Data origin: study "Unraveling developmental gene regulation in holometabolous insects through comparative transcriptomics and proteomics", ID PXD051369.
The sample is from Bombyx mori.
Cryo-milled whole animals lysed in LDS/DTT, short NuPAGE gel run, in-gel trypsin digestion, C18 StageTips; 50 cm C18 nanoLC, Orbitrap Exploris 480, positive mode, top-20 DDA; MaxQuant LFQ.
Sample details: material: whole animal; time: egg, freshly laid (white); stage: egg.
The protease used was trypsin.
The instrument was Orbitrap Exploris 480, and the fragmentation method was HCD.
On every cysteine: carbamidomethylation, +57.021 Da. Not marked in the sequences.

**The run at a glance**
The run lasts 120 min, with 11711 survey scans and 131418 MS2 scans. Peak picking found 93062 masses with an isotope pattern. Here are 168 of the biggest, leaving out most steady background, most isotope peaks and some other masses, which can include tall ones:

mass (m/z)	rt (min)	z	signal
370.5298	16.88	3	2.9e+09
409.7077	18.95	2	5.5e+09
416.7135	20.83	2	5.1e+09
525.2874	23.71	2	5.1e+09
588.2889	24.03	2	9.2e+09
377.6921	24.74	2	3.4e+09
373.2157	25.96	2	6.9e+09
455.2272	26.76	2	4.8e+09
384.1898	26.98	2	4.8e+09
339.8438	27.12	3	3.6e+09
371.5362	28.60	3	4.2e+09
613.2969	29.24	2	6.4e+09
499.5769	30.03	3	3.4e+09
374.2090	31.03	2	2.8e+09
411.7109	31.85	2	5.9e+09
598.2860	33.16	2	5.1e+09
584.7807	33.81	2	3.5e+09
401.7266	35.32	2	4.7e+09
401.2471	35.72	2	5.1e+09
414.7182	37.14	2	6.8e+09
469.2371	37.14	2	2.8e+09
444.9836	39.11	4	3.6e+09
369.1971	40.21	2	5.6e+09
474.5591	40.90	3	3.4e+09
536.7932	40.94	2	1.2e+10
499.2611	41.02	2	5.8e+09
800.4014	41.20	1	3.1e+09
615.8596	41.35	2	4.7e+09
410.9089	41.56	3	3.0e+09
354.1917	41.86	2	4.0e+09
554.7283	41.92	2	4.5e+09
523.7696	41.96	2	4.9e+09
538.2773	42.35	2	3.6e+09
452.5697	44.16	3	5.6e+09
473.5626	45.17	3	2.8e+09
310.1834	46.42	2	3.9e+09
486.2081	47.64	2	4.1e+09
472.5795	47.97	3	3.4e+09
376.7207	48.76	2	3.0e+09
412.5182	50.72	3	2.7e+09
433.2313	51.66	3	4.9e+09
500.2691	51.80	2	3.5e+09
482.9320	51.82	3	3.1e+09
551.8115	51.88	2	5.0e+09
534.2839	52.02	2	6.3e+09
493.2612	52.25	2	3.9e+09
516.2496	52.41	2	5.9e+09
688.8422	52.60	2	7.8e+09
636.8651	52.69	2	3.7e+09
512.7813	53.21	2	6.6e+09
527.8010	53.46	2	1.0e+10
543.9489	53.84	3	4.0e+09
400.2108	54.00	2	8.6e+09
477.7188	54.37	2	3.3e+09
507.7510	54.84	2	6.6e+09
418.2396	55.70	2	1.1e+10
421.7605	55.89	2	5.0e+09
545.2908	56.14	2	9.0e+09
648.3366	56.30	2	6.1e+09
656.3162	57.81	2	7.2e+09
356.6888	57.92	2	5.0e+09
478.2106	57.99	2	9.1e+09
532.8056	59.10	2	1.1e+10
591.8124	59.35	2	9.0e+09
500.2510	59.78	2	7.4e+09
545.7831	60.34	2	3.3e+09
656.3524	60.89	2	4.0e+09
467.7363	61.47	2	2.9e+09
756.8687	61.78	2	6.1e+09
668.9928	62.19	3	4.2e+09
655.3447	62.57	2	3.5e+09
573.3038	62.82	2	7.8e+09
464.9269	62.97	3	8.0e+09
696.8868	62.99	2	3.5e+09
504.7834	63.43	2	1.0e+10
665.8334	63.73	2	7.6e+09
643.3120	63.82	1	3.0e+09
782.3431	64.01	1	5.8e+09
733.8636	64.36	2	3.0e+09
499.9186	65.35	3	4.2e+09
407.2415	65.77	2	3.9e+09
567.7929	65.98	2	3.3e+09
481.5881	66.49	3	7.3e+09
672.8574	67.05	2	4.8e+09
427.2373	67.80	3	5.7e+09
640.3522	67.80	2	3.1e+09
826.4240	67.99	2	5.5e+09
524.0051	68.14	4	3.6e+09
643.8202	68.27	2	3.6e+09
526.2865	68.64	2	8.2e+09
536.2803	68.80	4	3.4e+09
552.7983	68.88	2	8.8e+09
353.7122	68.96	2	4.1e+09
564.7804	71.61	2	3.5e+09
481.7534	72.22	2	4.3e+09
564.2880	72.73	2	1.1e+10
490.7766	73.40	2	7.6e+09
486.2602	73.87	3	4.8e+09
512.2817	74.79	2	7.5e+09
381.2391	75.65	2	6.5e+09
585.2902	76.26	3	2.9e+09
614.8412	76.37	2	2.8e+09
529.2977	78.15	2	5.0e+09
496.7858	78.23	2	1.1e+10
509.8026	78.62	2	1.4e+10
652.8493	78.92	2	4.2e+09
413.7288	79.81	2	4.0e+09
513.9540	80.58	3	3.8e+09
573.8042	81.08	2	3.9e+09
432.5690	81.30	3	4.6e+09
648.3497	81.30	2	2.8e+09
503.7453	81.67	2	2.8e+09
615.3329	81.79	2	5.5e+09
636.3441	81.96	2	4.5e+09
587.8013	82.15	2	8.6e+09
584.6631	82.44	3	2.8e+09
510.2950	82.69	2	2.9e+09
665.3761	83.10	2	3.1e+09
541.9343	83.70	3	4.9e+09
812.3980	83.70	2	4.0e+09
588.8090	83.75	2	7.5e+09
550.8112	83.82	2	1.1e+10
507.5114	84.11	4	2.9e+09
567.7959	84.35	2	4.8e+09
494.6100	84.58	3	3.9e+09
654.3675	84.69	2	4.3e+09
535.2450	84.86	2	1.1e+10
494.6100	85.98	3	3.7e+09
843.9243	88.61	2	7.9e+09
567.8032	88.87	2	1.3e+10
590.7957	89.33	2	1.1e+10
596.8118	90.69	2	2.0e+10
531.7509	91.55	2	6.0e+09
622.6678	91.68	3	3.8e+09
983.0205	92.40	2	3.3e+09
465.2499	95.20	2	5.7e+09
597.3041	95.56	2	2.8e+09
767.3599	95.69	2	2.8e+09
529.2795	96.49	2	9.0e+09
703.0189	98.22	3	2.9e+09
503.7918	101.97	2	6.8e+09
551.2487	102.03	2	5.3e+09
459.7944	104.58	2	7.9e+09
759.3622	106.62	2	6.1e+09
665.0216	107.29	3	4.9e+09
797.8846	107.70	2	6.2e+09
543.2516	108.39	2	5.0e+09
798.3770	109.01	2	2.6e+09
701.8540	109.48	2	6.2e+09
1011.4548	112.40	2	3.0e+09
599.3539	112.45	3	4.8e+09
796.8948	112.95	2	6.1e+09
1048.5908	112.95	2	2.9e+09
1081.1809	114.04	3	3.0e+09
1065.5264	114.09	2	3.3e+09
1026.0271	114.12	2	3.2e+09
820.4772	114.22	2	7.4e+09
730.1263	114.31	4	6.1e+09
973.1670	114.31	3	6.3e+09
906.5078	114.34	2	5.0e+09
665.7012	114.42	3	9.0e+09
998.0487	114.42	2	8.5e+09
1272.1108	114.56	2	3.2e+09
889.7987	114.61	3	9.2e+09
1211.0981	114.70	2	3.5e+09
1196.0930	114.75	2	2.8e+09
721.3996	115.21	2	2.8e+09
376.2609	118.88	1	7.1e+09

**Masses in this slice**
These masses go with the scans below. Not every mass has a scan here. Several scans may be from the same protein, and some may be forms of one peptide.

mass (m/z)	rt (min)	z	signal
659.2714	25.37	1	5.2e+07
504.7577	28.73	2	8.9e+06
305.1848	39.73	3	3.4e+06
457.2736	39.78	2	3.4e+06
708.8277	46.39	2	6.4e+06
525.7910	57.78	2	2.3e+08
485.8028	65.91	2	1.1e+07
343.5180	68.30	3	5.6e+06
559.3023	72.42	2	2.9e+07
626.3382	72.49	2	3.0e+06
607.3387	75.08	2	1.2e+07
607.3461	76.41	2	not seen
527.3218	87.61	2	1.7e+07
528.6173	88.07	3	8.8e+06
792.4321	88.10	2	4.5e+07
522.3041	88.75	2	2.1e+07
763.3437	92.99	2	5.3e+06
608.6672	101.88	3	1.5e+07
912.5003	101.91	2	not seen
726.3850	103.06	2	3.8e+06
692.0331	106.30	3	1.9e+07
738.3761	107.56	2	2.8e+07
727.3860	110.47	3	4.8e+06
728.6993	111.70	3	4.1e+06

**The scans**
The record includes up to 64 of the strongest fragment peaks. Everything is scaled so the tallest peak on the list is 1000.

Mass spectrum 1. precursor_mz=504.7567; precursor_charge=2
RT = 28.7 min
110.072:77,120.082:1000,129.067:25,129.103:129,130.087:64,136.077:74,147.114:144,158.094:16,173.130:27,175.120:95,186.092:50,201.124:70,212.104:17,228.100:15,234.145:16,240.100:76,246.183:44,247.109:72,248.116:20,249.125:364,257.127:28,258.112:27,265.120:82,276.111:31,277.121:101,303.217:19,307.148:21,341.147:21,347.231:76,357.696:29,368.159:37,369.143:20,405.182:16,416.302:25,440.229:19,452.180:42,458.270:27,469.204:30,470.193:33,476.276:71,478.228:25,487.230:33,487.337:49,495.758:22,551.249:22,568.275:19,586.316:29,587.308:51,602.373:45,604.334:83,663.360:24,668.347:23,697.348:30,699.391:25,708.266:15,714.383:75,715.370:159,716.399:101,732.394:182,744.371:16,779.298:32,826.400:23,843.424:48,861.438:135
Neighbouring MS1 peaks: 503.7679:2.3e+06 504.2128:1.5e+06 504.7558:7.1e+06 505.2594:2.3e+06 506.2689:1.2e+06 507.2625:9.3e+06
Top candidate: FEQQETVK
How sure: very strong
Protein: Glycine--tRNA ligase (GlyRS, Q04451)
Fragment matches:
120.082	imm. F
249.125	a2
732.394	y6
715.370	y6-17
147.114	y1
861.438	y7
129.103	y1-18
277.121	b2
604.334	y5
240.100	internal-EQ-18
347.231	y3
714.383	y6-18
476.276	y4
201.124	internal-TV
130.087	y1-17
587.308	y5-17
843.424	y7-18
246.183	y2
357.696	y6-18^2+
257.127	internal-QQ
258.112	internal-EQ
173.130	internal-TV-28
405.182	b3

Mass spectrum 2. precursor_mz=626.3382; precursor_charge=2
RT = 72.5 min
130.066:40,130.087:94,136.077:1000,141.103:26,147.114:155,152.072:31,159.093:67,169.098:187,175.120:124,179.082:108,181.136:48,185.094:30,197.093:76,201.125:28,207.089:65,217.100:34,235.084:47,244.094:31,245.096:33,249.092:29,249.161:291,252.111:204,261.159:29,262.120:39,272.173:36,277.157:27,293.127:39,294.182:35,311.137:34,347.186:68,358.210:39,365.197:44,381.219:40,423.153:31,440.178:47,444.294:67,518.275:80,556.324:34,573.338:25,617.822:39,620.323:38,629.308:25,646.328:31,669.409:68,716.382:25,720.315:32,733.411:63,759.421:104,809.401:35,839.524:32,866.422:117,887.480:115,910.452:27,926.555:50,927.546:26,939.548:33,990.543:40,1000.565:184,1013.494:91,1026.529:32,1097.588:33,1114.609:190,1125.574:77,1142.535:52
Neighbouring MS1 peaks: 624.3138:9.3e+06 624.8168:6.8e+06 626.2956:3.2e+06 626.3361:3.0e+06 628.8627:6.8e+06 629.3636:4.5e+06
Top candidate: HNLQWEGLVR
How sure: very strong
Protein: Bacterial surface antigen (D15) domain-containing protein (101738224, A0A8R2AJZ2)
Fragment matches:
252.111	b2
1114.609	y9
1000.565	y8
175.120	y1
887.480	y7
759.421	y6
347.186	b3-18
159.093	imm. W
444.294	y4
235.084	b2-17
365.197	b3
617.822	precursor-17^2+
1097.588	y9-17
573.338	y5

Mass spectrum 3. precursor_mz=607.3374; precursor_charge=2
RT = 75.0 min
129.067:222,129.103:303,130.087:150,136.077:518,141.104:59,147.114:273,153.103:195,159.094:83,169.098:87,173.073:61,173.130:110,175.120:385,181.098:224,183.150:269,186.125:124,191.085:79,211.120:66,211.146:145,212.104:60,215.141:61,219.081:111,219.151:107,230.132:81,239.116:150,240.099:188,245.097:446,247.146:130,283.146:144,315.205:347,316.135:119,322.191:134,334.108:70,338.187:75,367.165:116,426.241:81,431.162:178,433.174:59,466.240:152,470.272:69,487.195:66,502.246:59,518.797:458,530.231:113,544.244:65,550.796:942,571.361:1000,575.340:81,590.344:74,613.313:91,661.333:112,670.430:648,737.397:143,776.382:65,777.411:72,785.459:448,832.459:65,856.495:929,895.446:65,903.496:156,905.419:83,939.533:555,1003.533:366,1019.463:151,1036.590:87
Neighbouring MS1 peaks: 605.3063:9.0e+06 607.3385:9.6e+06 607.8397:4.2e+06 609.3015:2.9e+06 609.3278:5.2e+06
Top candidate: LPM[+15.9949]ADVPTVVR
How sure: very strong
Protein: Glycine--tRNA ligase (GlyRS, Q04451)
Fragment matches:
571.361	y5
550.796	y10^2+
856.495	y8
670.430	y6
939.533	y9-64
518.797	y10-64^2+
785.459	y7
175.120	y1
1003.533	y9
183.150	a2
431.162	internal-PM[+15.9949]AD
211.146	b2
316.135	internal-PM[+15.9949]A
530.231	internal-PM[+15.9949]ADV
1036.590	y10-64
575.340	precursor-64^2+
334.108	internal-M[+15.9949]AD
544.244	b5

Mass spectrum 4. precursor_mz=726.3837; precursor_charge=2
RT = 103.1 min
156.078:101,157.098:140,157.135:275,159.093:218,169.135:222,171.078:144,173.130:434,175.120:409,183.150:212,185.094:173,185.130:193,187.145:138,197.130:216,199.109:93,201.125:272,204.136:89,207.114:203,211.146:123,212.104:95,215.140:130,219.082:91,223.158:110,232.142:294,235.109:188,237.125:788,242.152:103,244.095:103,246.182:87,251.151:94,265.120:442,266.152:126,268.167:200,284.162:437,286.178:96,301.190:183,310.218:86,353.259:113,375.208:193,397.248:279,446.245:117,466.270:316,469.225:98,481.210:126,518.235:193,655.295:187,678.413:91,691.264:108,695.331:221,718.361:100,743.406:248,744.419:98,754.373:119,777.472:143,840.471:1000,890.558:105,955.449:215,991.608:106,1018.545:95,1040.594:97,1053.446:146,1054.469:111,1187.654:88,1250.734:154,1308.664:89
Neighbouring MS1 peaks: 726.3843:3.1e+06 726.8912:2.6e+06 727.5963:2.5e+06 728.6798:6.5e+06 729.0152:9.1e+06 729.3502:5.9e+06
Top candidate: TYFSLPPTVAPMK
How sure: strong
Protein: Glycine--tRNA ligase (GlyRS, Q04451)
Fragment matches:
840.471	y8
237.125	a2
265.120	b2
466.270	internal-PPTVA
743.406	y7
268.167	internal-VAP
375.208	y3
481.210	b4-18
446.245	y4
1040.594	y10
1187.654	y11

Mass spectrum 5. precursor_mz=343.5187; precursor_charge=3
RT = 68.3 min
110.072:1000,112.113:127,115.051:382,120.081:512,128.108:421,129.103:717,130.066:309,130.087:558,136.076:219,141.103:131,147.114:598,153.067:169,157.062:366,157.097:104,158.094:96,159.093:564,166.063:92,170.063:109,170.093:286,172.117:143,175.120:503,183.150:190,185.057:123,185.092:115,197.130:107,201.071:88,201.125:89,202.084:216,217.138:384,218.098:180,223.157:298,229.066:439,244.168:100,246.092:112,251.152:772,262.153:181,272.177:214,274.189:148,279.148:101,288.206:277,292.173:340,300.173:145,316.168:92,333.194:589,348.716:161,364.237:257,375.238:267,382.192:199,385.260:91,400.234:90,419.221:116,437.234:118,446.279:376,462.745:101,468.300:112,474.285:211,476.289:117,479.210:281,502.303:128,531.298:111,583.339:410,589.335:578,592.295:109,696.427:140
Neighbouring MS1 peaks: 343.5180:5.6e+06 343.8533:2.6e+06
Top candidate: SNMIHLWK
How sure: very strong
Protein: Glycine--tRNA ligase (GlyRS, Q04451)
Fragment matches:
110.072	imm. H
129.103	y1-18
147.114	y1
333.194	y2
159.093	imm. W
130.087	y1-17
583.339	y4
446.279	y3
292.173	y4^2+
364.237	internal-IHL
202.084	b2
382.192	internal-MIH
348.716	y5^2+
696.427	y5
185.057	b2-17
437.234	internal-HLW
462.745	y7-17^2+
316.168	y2-17

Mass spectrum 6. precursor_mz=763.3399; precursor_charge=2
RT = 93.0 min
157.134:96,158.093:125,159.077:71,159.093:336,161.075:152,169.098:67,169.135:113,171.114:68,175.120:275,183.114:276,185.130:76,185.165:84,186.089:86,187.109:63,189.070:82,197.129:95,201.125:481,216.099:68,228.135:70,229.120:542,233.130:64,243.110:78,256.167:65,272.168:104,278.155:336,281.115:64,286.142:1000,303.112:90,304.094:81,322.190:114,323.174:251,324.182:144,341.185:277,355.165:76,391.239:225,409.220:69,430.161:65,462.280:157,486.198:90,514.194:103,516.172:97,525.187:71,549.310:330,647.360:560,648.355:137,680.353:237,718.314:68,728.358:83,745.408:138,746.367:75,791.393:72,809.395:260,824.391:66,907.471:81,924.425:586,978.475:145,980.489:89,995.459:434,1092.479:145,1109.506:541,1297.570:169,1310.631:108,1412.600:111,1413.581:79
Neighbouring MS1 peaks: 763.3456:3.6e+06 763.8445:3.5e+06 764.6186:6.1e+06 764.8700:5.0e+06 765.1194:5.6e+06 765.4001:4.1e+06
Top candidate: LDGMNADEMSALMK
How sure: very strong
Protein: Glycine--tRNA ligase (GlyRS, Q04451)
Fragment matches:
286.142	b3
924.425	y8
229.120	b2
1109.506	y10
201.125	a2
995.459	y9
278.155	y2
549.310	y5
809.395	y7
680.353	y6
391.239	y3
1297.570	y12
462.280	y4
161.075	internal-GM-28
1092.479	y10-17
158.093	internal-NA-28
1412.600	y13
157.134	internal-AL-28
303.112	internal-GMN
186.089	internal-NA
189.070	internal-GM
185.130	internal-AL
791.393	y7-18
159.077	internal-SA
430.161	internal-NADE

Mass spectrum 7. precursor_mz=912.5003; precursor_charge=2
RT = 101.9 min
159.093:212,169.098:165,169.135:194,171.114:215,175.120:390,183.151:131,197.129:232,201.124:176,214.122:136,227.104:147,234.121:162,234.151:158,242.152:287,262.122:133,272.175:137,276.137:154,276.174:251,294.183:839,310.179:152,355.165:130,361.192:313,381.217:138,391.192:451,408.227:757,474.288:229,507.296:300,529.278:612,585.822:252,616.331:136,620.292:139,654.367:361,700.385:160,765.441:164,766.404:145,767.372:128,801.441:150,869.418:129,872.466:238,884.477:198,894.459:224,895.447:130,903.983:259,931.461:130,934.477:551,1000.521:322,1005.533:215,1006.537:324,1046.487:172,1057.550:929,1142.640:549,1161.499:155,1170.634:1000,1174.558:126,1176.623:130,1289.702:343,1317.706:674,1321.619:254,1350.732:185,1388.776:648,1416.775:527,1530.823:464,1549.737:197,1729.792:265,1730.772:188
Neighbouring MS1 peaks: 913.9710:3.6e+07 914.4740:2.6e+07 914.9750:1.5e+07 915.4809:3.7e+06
Top candidate: GFLRPETAQGIFVNFK
How sure: very strong
Protein: Glycine--tRNA ligase (GlyRS, Q04451)
Fragment matches:
1170.634	b11
1057.550	b10
294.183	y2
408.227	y3
1317.706	b12
1388.776	a13
529.278	b10^2+
1142.640	a11
1416.775	b13
1530.823	b14
654.367	y5
1289.702	a12
1006.537	y9-17
1000.521	b9
361.192	internal-FVN
507.296	y4
903.983	precursor-17^2+
585.822	b11^2+
276.174	y2-18
872.466	b8
474.288	b4
171.114	internal-GI
1350.732	y12
700.385	b6
801.441	b7
227.104	internal-PE
214.122	internal-VN
262.122	internal-NF

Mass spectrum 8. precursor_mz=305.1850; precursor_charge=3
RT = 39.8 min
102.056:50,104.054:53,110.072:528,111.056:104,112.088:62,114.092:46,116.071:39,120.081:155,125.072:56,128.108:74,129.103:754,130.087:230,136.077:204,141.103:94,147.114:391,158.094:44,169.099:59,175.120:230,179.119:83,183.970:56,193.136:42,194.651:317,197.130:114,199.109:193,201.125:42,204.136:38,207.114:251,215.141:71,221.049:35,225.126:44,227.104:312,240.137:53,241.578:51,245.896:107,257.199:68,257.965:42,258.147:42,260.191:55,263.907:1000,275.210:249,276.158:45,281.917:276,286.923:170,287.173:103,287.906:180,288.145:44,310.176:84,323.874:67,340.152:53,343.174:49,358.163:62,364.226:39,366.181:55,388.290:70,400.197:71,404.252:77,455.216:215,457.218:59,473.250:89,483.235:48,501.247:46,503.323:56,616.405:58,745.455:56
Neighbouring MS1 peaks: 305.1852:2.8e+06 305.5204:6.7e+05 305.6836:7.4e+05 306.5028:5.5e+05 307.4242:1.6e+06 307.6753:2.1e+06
Top candidate: APEIDIKK
How sure: very strong
Protein: Glycine--tRNA ligase (GlyRS, Q04451)
Fragment matches:
129.103	y1-18
147.114	y1
194.651	y3^2+
275.210	y2
130.087	y1-17
141.103	a2
388.290	y3
257.199	y2-18
169.099	b2
616.405	y5
745.455	y6
503.323	y4
102.056	imm. E
364.226	y6-18^2+

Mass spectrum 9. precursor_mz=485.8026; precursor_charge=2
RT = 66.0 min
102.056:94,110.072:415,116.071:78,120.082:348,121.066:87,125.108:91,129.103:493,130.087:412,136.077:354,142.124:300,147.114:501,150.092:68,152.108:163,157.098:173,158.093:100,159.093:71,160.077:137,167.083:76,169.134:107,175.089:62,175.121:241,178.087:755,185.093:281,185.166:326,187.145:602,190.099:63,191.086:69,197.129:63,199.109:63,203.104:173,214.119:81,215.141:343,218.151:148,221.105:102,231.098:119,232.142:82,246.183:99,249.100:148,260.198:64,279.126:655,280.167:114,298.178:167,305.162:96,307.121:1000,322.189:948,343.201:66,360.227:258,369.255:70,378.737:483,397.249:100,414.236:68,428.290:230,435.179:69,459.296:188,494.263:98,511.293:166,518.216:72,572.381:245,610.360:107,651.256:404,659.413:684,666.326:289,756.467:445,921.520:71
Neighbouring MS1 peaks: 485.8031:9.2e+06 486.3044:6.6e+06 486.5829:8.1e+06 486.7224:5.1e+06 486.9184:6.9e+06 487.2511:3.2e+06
Top candidate: LTPSLVNVK
How sure: very strong
Protein: Glycine--tRNA ligase (GlyRS, Q04451)
Fragment matches:
659.413	y6
187.145	a2
147.114	y1
129.103	y1-18
378.737	y7^2+
756.467	y7
130.087	y1-17
215.141	b2
360.227	y3
572.381	y5
459.296	y4
298.178	internal-PSL
511.293	internal-PSLVN
280.167	internal-PSL-18
610.360	internal-PSLVNV
397.249	internal-PSLV
246.183	y2
414.236	internal-SLVN
343.201	y3-17
197.129	b2-18

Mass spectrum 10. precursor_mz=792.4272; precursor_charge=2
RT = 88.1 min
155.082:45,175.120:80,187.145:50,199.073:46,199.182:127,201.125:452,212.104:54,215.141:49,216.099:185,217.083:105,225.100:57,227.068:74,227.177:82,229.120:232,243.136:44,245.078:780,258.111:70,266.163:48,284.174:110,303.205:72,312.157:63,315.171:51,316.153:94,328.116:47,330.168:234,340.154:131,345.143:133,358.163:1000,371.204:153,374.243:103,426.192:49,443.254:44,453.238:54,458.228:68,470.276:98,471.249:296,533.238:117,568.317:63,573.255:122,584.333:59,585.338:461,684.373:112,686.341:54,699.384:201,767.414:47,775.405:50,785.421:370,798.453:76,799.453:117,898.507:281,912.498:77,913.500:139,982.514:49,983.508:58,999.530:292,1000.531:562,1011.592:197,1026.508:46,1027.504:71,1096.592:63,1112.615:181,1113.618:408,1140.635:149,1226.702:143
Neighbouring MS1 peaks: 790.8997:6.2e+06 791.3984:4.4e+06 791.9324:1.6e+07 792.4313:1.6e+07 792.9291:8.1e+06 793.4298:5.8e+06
Top candidate: DLSQELITVDVSHK
How sure: strong
Protein: Glycine--tRNA ligase (GlyRS, Q04451)
Fragment matches:
201.125	a2
785.421	y7
898.507	y8
229.120	b2
1011.592	y9
371.204	y3
1140.635	y10
345.143	internal-SQE
573.255	b5
684.373	y6
284.174	y2
470.276	y4
316.153	b3
458.228	internal-LSQE
983.508	b9-17 iso1
686.341	b6
982.514	b9-17
266.163	y2-18
767.414	y7-18

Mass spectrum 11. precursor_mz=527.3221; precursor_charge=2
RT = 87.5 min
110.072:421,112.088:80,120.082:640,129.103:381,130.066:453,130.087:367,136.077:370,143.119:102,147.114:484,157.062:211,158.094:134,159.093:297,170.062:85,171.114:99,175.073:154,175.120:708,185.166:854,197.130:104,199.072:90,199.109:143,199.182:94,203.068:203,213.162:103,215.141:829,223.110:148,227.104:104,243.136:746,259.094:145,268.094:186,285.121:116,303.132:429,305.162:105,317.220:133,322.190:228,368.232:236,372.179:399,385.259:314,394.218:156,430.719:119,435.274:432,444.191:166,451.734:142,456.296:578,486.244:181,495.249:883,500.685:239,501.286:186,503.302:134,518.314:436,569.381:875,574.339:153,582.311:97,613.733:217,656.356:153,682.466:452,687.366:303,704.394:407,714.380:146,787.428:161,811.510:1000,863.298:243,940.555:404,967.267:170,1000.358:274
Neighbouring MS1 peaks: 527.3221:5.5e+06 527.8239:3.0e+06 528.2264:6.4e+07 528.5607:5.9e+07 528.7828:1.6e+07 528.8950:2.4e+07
Top candidate: IEEILAPLR
How sure: very strong
Protein: Glycine--tRNA ligase (GlyRS, Q04451)
Fragment matches:
811.510	y7
569.381	y5
215.141	a2
243.136	b2
175.120	y1
456.296	y4
682.466	y6
518.314	precursor-18^2+
940.555	y8
372.179	b3
385.259	y3
368.232	y3-17
158.094	y1-17
112.088	imm. R-17

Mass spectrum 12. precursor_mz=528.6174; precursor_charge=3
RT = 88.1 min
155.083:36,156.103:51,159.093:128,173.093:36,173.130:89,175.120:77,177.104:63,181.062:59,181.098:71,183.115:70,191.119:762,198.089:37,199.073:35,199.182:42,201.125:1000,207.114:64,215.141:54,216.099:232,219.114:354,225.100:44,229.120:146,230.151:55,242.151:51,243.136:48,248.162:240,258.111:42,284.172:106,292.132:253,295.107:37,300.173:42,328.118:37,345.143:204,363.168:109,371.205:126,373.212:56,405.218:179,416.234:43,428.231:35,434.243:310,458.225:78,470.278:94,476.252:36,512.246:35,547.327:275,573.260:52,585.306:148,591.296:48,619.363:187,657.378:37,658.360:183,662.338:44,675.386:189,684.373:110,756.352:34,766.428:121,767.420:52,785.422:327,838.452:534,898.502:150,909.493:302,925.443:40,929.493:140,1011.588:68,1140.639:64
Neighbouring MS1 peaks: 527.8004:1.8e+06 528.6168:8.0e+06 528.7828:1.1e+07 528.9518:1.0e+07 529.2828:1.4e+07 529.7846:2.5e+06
The same neutral mass as scan 10, in a different charge state and at about the same time. Shared peaks include scan 10's y2, y3, y4, y6, y7, y8, y9 and y10.
Top candidate: DLSQELITVDVSHK
How sure: very strong
Protein: Glycine--tRNA ligase (GlyRS, Q04451)
Fragment matches:
201.125	a2
785.422	y7
345.143	internal-SQE
898.502	y8
585.306	y5
229.120	b2
371.205	y3
684.373	y6
284.172	y2
470.278	y4
458.225	internal-LSQE
1011.588	y9
1140.639	y10
177.104	y3-18^2+
573.260	b5
767.420	y7-18

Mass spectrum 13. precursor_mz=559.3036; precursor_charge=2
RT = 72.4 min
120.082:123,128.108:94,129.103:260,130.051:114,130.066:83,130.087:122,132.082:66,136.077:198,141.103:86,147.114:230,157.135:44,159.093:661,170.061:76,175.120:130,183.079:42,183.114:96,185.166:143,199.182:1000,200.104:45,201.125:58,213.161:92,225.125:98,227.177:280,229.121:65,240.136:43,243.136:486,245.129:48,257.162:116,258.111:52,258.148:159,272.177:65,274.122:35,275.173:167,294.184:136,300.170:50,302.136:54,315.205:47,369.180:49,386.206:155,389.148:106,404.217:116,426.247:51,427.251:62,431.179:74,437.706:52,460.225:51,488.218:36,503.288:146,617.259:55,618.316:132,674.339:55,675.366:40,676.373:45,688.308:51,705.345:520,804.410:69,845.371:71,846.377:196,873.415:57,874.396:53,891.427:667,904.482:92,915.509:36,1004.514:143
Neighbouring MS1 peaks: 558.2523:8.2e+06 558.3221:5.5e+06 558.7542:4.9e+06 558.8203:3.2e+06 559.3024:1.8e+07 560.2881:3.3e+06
Top candidate: ILWSDVEQK
How sure: very strong
Protein: Glycine--tRNA ligase (GlyRS, Q04451)
Fragment matches:
199.182	a2
891.427	y7
159.093	imm. W
705.345	y6
227.177	b2
129.103	y1-18
147.114	y1
275.173	y2
258.148	y2-17
386.206	y3-18
503.288	y4
1004.514	y8
618.316	y5
130.087	y1-17
257.162	y2-18
404.217	y3
389.148	internal-WSD
431.179	internal-SDVE
229.121	internal-VE
201.125	internal-VE-28
873.415	y7-18
302.136	internal-SDV
874.396	y7-17
437.706	y7-17^2+
258.111	internal-EQ
488.218	internal-WSDV
274.122	internal-WS

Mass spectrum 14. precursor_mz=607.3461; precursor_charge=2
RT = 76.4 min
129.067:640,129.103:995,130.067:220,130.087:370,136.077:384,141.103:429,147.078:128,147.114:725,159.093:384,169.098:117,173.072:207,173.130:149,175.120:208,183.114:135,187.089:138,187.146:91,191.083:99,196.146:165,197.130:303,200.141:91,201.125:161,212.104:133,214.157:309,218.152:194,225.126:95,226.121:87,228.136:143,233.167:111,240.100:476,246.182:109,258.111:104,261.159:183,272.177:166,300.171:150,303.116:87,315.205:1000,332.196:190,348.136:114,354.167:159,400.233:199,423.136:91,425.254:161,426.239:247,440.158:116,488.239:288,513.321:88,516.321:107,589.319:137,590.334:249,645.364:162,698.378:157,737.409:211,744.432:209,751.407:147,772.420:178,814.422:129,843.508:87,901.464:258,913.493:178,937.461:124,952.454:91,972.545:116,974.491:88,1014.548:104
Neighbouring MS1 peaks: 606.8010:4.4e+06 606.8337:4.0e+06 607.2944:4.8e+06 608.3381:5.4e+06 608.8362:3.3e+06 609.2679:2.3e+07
Top candidate: QIEVVEAIANK
How sure: very strong
Protein: a variant or close relative of Glycine--tRNA ligase (GlyRS, Q04451)
Fragment matches:
129.103	y1-18
147.114	y1
130.087	y1-17
214.157	a2
744.432	y7
332.196	y3
261.159	y2
645.364	y6
354.167	b3-17
698.378	b6
751.407	b7-18
972.545	y9
516.321	y5
225.126	b2-17
843.508	y8
Probably co-isolated: VTIECVIPQR, 2+, precursor 607.83. Ions: y1 175.120, b2 201.125, y3 400.233, y4 513.321, y6 772.420, y7 901.464, y8 1014.548

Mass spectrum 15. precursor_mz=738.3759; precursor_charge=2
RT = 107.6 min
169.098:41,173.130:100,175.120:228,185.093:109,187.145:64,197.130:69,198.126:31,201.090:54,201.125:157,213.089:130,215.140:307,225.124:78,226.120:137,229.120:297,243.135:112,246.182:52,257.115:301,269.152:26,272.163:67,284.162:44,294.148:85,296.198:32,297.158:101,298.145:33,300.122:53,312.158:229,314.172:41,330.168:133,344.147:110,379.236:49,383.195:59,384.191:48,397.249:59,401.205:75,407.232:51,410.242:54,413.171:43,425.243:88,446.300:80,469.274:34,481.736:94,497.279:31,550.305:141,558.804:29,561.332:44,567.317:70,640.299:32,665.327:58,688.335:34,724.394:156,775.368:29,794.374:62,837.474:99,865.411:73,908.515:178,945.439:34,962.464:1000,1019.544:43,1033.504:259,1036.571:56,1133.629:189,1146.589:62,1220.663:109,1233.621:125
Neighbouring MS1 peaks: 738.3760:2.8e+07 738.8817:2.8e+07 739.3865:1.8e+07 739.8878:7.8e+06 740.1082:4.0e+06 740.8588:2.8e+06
Top candidate: ELSLAPAEDLFDR
How sure: very strong
Protein: Glycine--tRNA ligase (GlyRS, Q04451)
Fragment matches:
962.464	y8
215.140	a2
229.120	internal-DL
1033.504	y9
312.158	b3-18
175.120	y1
201.125	internal-LS
550.305	y4
330.168	b3
1233.621	y11
243.135	b2
173.130	internal-LS-28
481.736	y8^2+
425.243	b4-18
225.124	b2-18
865.411	y7
272.163	internal-SLA
794.374	y6
1146.589	y10
665.327	y5
201.090	internal-AE
413.171	internal-PAED
169.098	internal-AP
945.439	y8-17

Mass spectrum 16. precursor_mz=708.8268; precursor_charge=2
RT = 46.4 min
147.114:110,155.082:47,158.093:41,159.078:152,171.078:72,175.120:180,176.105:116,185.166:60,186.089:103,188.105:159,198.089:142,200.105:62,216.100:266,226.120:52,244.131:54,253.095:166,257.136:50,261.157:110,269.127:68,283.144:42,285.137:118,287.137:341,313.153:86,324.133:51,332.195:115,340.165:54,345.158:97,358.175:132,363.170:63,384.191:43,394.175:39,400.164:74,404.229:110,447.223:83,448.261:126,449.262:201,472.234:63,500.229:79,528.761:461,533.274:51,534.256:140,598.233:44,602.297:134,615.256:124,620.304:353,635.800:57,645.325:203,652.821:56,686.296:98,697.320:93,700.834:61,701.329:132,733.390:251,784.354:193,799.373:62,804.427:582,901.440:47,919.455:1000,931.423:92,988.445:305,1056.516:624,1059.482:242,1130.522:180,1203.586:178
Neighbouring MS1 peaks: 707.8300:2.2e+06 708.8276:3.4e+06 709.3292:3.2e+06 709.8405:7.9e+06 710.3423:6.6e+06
Top candidate: TGQAAGFSYSDANK
How sure: very strong
Protein: Mitochondrial cytochrome c (cytc, B5AFH2)
Fragment matches:
287.137	b3
988.445	y9
1059.482	y10
784.354	y7
1130.522	y11
159.078	b2
534.256	y5
358.175	b4
332.195	y3
147.114	y1
261.157	y2
697.320	y6
931.423	y8
447.223	y4
269.127	b3-18
363.170	internal-AGFS
200.105	internal-AAG
244.131	y2-17
340.165	b4-18

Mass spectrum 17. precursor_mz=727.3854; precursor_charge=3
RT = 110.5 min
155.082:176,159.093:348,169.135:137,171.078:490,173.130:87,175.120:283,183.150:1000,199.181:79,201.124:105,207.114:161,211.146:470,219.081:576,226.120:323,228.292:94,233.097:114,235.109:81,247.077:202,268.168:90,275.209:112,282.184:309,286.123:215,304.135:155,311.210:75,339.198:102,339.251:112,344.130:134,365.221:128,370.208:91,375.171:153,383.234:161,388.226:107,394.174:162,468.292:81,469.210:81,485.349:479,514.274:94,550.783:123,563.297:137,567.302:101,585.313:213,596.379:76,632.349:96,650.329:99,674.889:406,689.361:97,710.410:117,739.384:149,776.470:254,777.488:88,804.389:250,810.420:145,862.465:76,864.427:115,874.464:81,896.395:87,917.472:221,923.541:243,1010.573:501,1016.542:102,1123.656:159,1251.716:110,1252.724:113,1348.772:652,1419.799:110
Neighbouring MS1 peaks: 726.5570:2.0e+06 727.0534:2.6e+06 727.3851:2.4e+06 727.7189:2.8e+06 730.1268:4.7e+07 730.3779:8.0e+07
Top candidate: no reliable match

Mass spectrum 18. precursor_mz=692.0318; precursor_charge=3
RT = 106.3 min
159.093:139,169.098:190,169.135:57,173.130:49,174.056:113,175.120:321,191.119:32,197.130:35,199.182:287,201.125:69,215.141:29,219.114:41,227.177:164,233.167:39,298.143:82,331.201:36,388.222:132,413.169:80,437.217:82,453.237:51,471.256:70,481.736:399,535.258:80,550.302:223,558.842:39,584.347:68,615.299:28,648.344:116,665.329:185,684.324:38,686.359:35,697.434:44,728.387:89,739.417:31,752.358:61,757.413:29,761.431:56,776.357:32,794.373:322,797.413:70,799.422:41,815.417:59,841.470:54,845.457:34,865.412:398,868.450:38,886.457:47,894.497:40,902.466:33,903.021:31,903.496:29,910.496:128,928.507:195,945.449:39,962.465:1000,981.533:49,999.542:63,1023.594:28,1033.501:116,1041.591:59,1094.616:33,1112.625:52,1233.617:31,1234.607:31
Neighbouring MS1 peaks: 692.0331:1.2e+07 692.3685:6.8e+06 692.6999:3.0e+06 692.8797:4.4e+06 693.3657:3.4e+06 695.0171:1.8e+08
Relative to scan 15, the neutral mass is about 598.34 Da heavier. The peaks in common include scan 15's y4, y5, y6, y7, y8, y8^2+, y9 and y11. Shifted by that mass: that scan's b2 to 841.470 (b7 here), b3 to 928.507 (b8 here).
Top candidate: ILEDKELSLAPAEDLFDR
How sure: very strong
Protein: Glycine--tRNA ligase (GlyRS, Q04451)
Fragment matches:
962.465	y8
481.736	y8^2+
865.412	y7
794.373	y6
175.120	y1
199.182	a2
550.302	y4
928.507	b8
169.098	internal-AP
665.329	y5
227.177	b2
910.496	b8-18
1033.501	y9
728.387	b6
437.217	y3
298.143	internal-PAE
413.169	internal-PAED
201.125	internal-LS
1041.591	b9
841.470	b7
1112.625	b10
453.237	b4-18
173.130	internal-LS-28
219.114	y3^2+
686.359	precursor-17^3+
1094.616	b10-18
776.357	y6-18
1233.617	y11

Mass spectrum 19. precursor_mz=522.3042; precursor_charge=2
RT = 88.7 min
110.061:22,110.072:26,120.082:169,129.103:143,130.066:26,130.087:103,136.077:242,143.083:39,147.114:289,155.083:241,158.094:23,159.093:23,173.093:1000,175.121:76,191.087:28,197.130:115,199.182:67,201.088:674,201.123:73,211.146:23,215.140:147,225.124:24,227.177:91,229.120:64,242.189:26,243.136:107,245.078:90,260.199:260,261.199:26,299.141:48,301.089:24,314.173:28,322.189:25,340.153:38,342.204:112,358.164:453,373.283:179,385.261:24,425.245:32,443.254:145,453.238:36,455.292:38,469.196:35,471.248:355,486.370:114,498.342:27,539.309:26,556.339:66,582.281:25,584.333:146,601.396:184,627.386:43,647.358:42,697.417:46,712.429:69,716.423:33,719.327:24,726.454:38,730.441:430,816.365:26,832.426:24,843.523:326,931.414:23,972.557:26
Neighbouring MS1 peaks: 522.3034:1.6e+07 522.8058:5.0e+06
Top candidate: AEIEDILIK
How sure: very strong
Protein: Glycine--tRNA ligase (GlyRS, Q04451)
Fragment matches:
173.093	a2
201.088	b2
358.164	internal-IED
730.441	y6
471.248	internal-IEDI
843.523	y7
147.114	y1
260.199	y2
601.396	y5
373.283	y3
215.140	internal-EI-28
129.103	y1-18
486.370	y4
342.204	internal-DIL
243.136	internal-EI
130.087	y1-17
227.177	internal-IL
245.078	internal-ED
201.123	internal-DI-28
712.429	y6-18
199.182	internal-IL-28
229.120	internal-DI
455.292	internal-DILI
340.153	internal-IED-18
314.173	b3
242.189	y2-18
225.124	internal-EI-18

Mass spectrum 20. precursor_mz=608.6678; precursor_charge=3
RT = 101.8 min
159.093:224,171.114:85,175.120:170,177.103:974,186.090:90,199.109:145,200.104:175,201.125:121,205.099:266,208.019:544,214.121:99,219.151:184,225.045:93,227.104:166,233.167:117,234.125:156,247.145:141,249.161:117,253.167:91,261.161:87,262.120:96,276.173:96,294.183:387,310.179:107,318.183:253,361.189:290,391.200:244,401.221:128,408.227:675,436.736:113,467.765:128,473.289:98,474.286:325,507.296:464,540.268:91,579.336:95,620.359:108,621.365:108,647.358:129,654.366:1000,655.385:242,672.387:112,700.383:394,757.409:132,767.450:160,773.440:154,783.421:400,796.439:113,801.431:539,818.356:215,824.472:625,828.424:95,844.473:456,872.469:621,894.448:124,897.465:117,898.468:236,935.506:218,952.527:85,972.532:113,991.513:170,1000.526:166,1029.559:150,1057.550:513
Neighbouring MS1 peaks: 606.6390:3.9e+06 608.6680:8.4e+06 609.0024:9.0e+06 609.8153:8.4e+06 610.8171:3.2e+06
Same neutral mass as scan 7, at another charge and at about the same time. The peaks in common include that scan's b7, b8, b9, b10, y2, y3, y4 and y5.
Top candidate: GFLRPETAQGIFVNFK
How sure: very strong
Protein: Glycine--tRNA ligase (GlyRS, Q04451)
Fragment matches:
654.366	y5
177.103	a2
408.227	y3
824.472	y7
872.469	b8
801.431	b7
1057.550	b10
507.296	y4
844.473	a8
783.421	b7-18
700.383	b6
294.183	y2
474.286	b4
361.189	internal-FVN
205.099	b2
318.183	b3
391.200	y3-17
935.506	y8-17
219.151	internal-FV-28
200.104	internal-AQ
227.104	internal-PE
1000.526	b9
767.450	y6
234.125	internal-NF-28
773.440	a7
1029.559	a10
199.109	internal-PE-28
247.145	internal-FV
401.221	b7^2+
233.167	internal-FL-28
972.532	a9
436.736	b8^2+
672.387	a6
214.121	internal-VN
276.173	y2-18
262.120	internal-NF
186.090	internal-QG
261.161	internal-FL
952.527	y8
171.114	internal-GI

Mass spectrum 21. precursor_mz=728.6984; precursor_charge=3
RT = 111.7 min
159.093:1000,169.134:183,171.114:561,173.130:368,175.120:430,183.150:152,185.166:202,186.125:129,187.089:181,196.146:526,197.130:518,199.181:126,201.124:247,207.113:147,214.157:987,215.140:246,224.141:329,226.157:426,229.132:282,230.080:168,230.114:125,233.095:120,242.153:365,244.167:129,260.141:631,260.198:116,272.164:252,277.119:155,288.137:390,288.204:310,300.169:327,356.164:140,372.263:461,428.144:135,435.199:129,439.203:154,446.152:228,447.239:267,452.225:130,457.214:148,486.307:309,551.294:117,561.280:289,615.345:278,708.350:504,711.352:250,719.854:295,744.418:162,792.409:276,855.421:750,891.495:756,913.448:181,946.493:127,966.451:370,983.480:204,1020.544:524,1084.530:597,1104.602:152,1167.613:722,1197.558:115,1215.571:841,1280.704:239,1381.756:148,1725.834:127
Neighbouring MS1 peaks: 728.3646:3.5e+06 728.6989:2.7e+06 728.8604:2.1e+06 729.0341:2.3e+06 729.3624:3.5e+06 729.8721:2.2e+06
Top candidate: GITWNDDTLFEYLENPKK at M+1
How sure: very strong
Protein: Mitochondrial cytochrome c (cytc, B5AFH2)
Fragment matches:
159.093	imm. W
891.495	y7
1167.613	y9
171.114	b2
1020.544	y8
372.263	y3
486.307	y4
615.345	y5
272.164	b3
1280.704	y10
446.152	internal-NDDT
1381.756	y11
244.167	a3
1725.834	y14

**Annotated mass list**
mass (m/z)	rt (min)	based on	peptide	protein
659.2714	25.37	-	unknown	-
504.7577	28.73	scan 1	FEQQETVK	GlyRS
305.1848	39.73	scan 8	APEIDIKK	GlyRS
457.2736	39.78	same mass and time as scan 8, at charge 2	APEIDIKK	GlyRS
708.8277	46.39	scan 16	TGQAAGFSYSDANK	cytc
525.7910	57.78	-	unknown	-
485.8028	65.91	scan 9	LTPSLVNVK	GlyRS
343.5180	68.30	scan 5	SNMIHLWK	GlyRS
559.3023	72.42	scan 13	ILWSDVEQK	GlyRS
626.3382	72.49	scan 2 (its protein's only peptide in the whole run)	HNLQWEGLVR	Bacterial surface antigen (D15) domain-containing protein (A0A8R2AJZ2) (rests on one peptide)
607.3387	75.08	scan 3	LPM[+15.9949]ADVPTVVR	GlyRS
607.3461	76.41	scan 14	QIEVVEAIANK	a variant or close relative of GlyRS
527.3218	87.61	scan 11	IEEILAPLR	GlyRS
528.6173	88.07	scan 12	DLSQELITVDVSHK	GlyRS
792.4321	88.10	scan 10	DLSQELITVDVSHK	GlyRS
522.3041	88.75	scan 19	AEIEDILIK	GlyRS
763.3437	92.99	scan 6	LDGMNADEMSALMK	GlyRS
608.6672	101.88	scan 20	GFLRPETAQGIFVNFK	GlyRS
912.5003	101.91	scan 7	GFLRPETAQGIFVNFK	GlyRS
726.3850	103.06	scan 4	TYFSLPPTVAPMK	GlyRS
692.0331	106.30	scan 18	ILEDKELSLAPAEDLFDR	GlyRS
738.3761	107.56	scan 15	ELSLAPAEDLFDR	GlyRS
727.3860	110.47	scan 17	unknown	-
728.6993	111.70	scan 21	GITWNDDTLFEYLENPKK at M+1	cytc

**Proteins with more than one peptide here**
- Scans 1, 3, 4, 5, 6, 7, 8, 9, 10, 11, 12, 13, 14, 15, 18, 19 and 20: 15 peptides of Glycine--tRNA ligase (GlyRS, Q04451) or of its close relatives.
- Scans 16 and 21: 2 peptides of Mitochondrial cytochrome c (cytc, B5AFH2). These scans cover residues 45-58 and 61-78 of its 108 residues.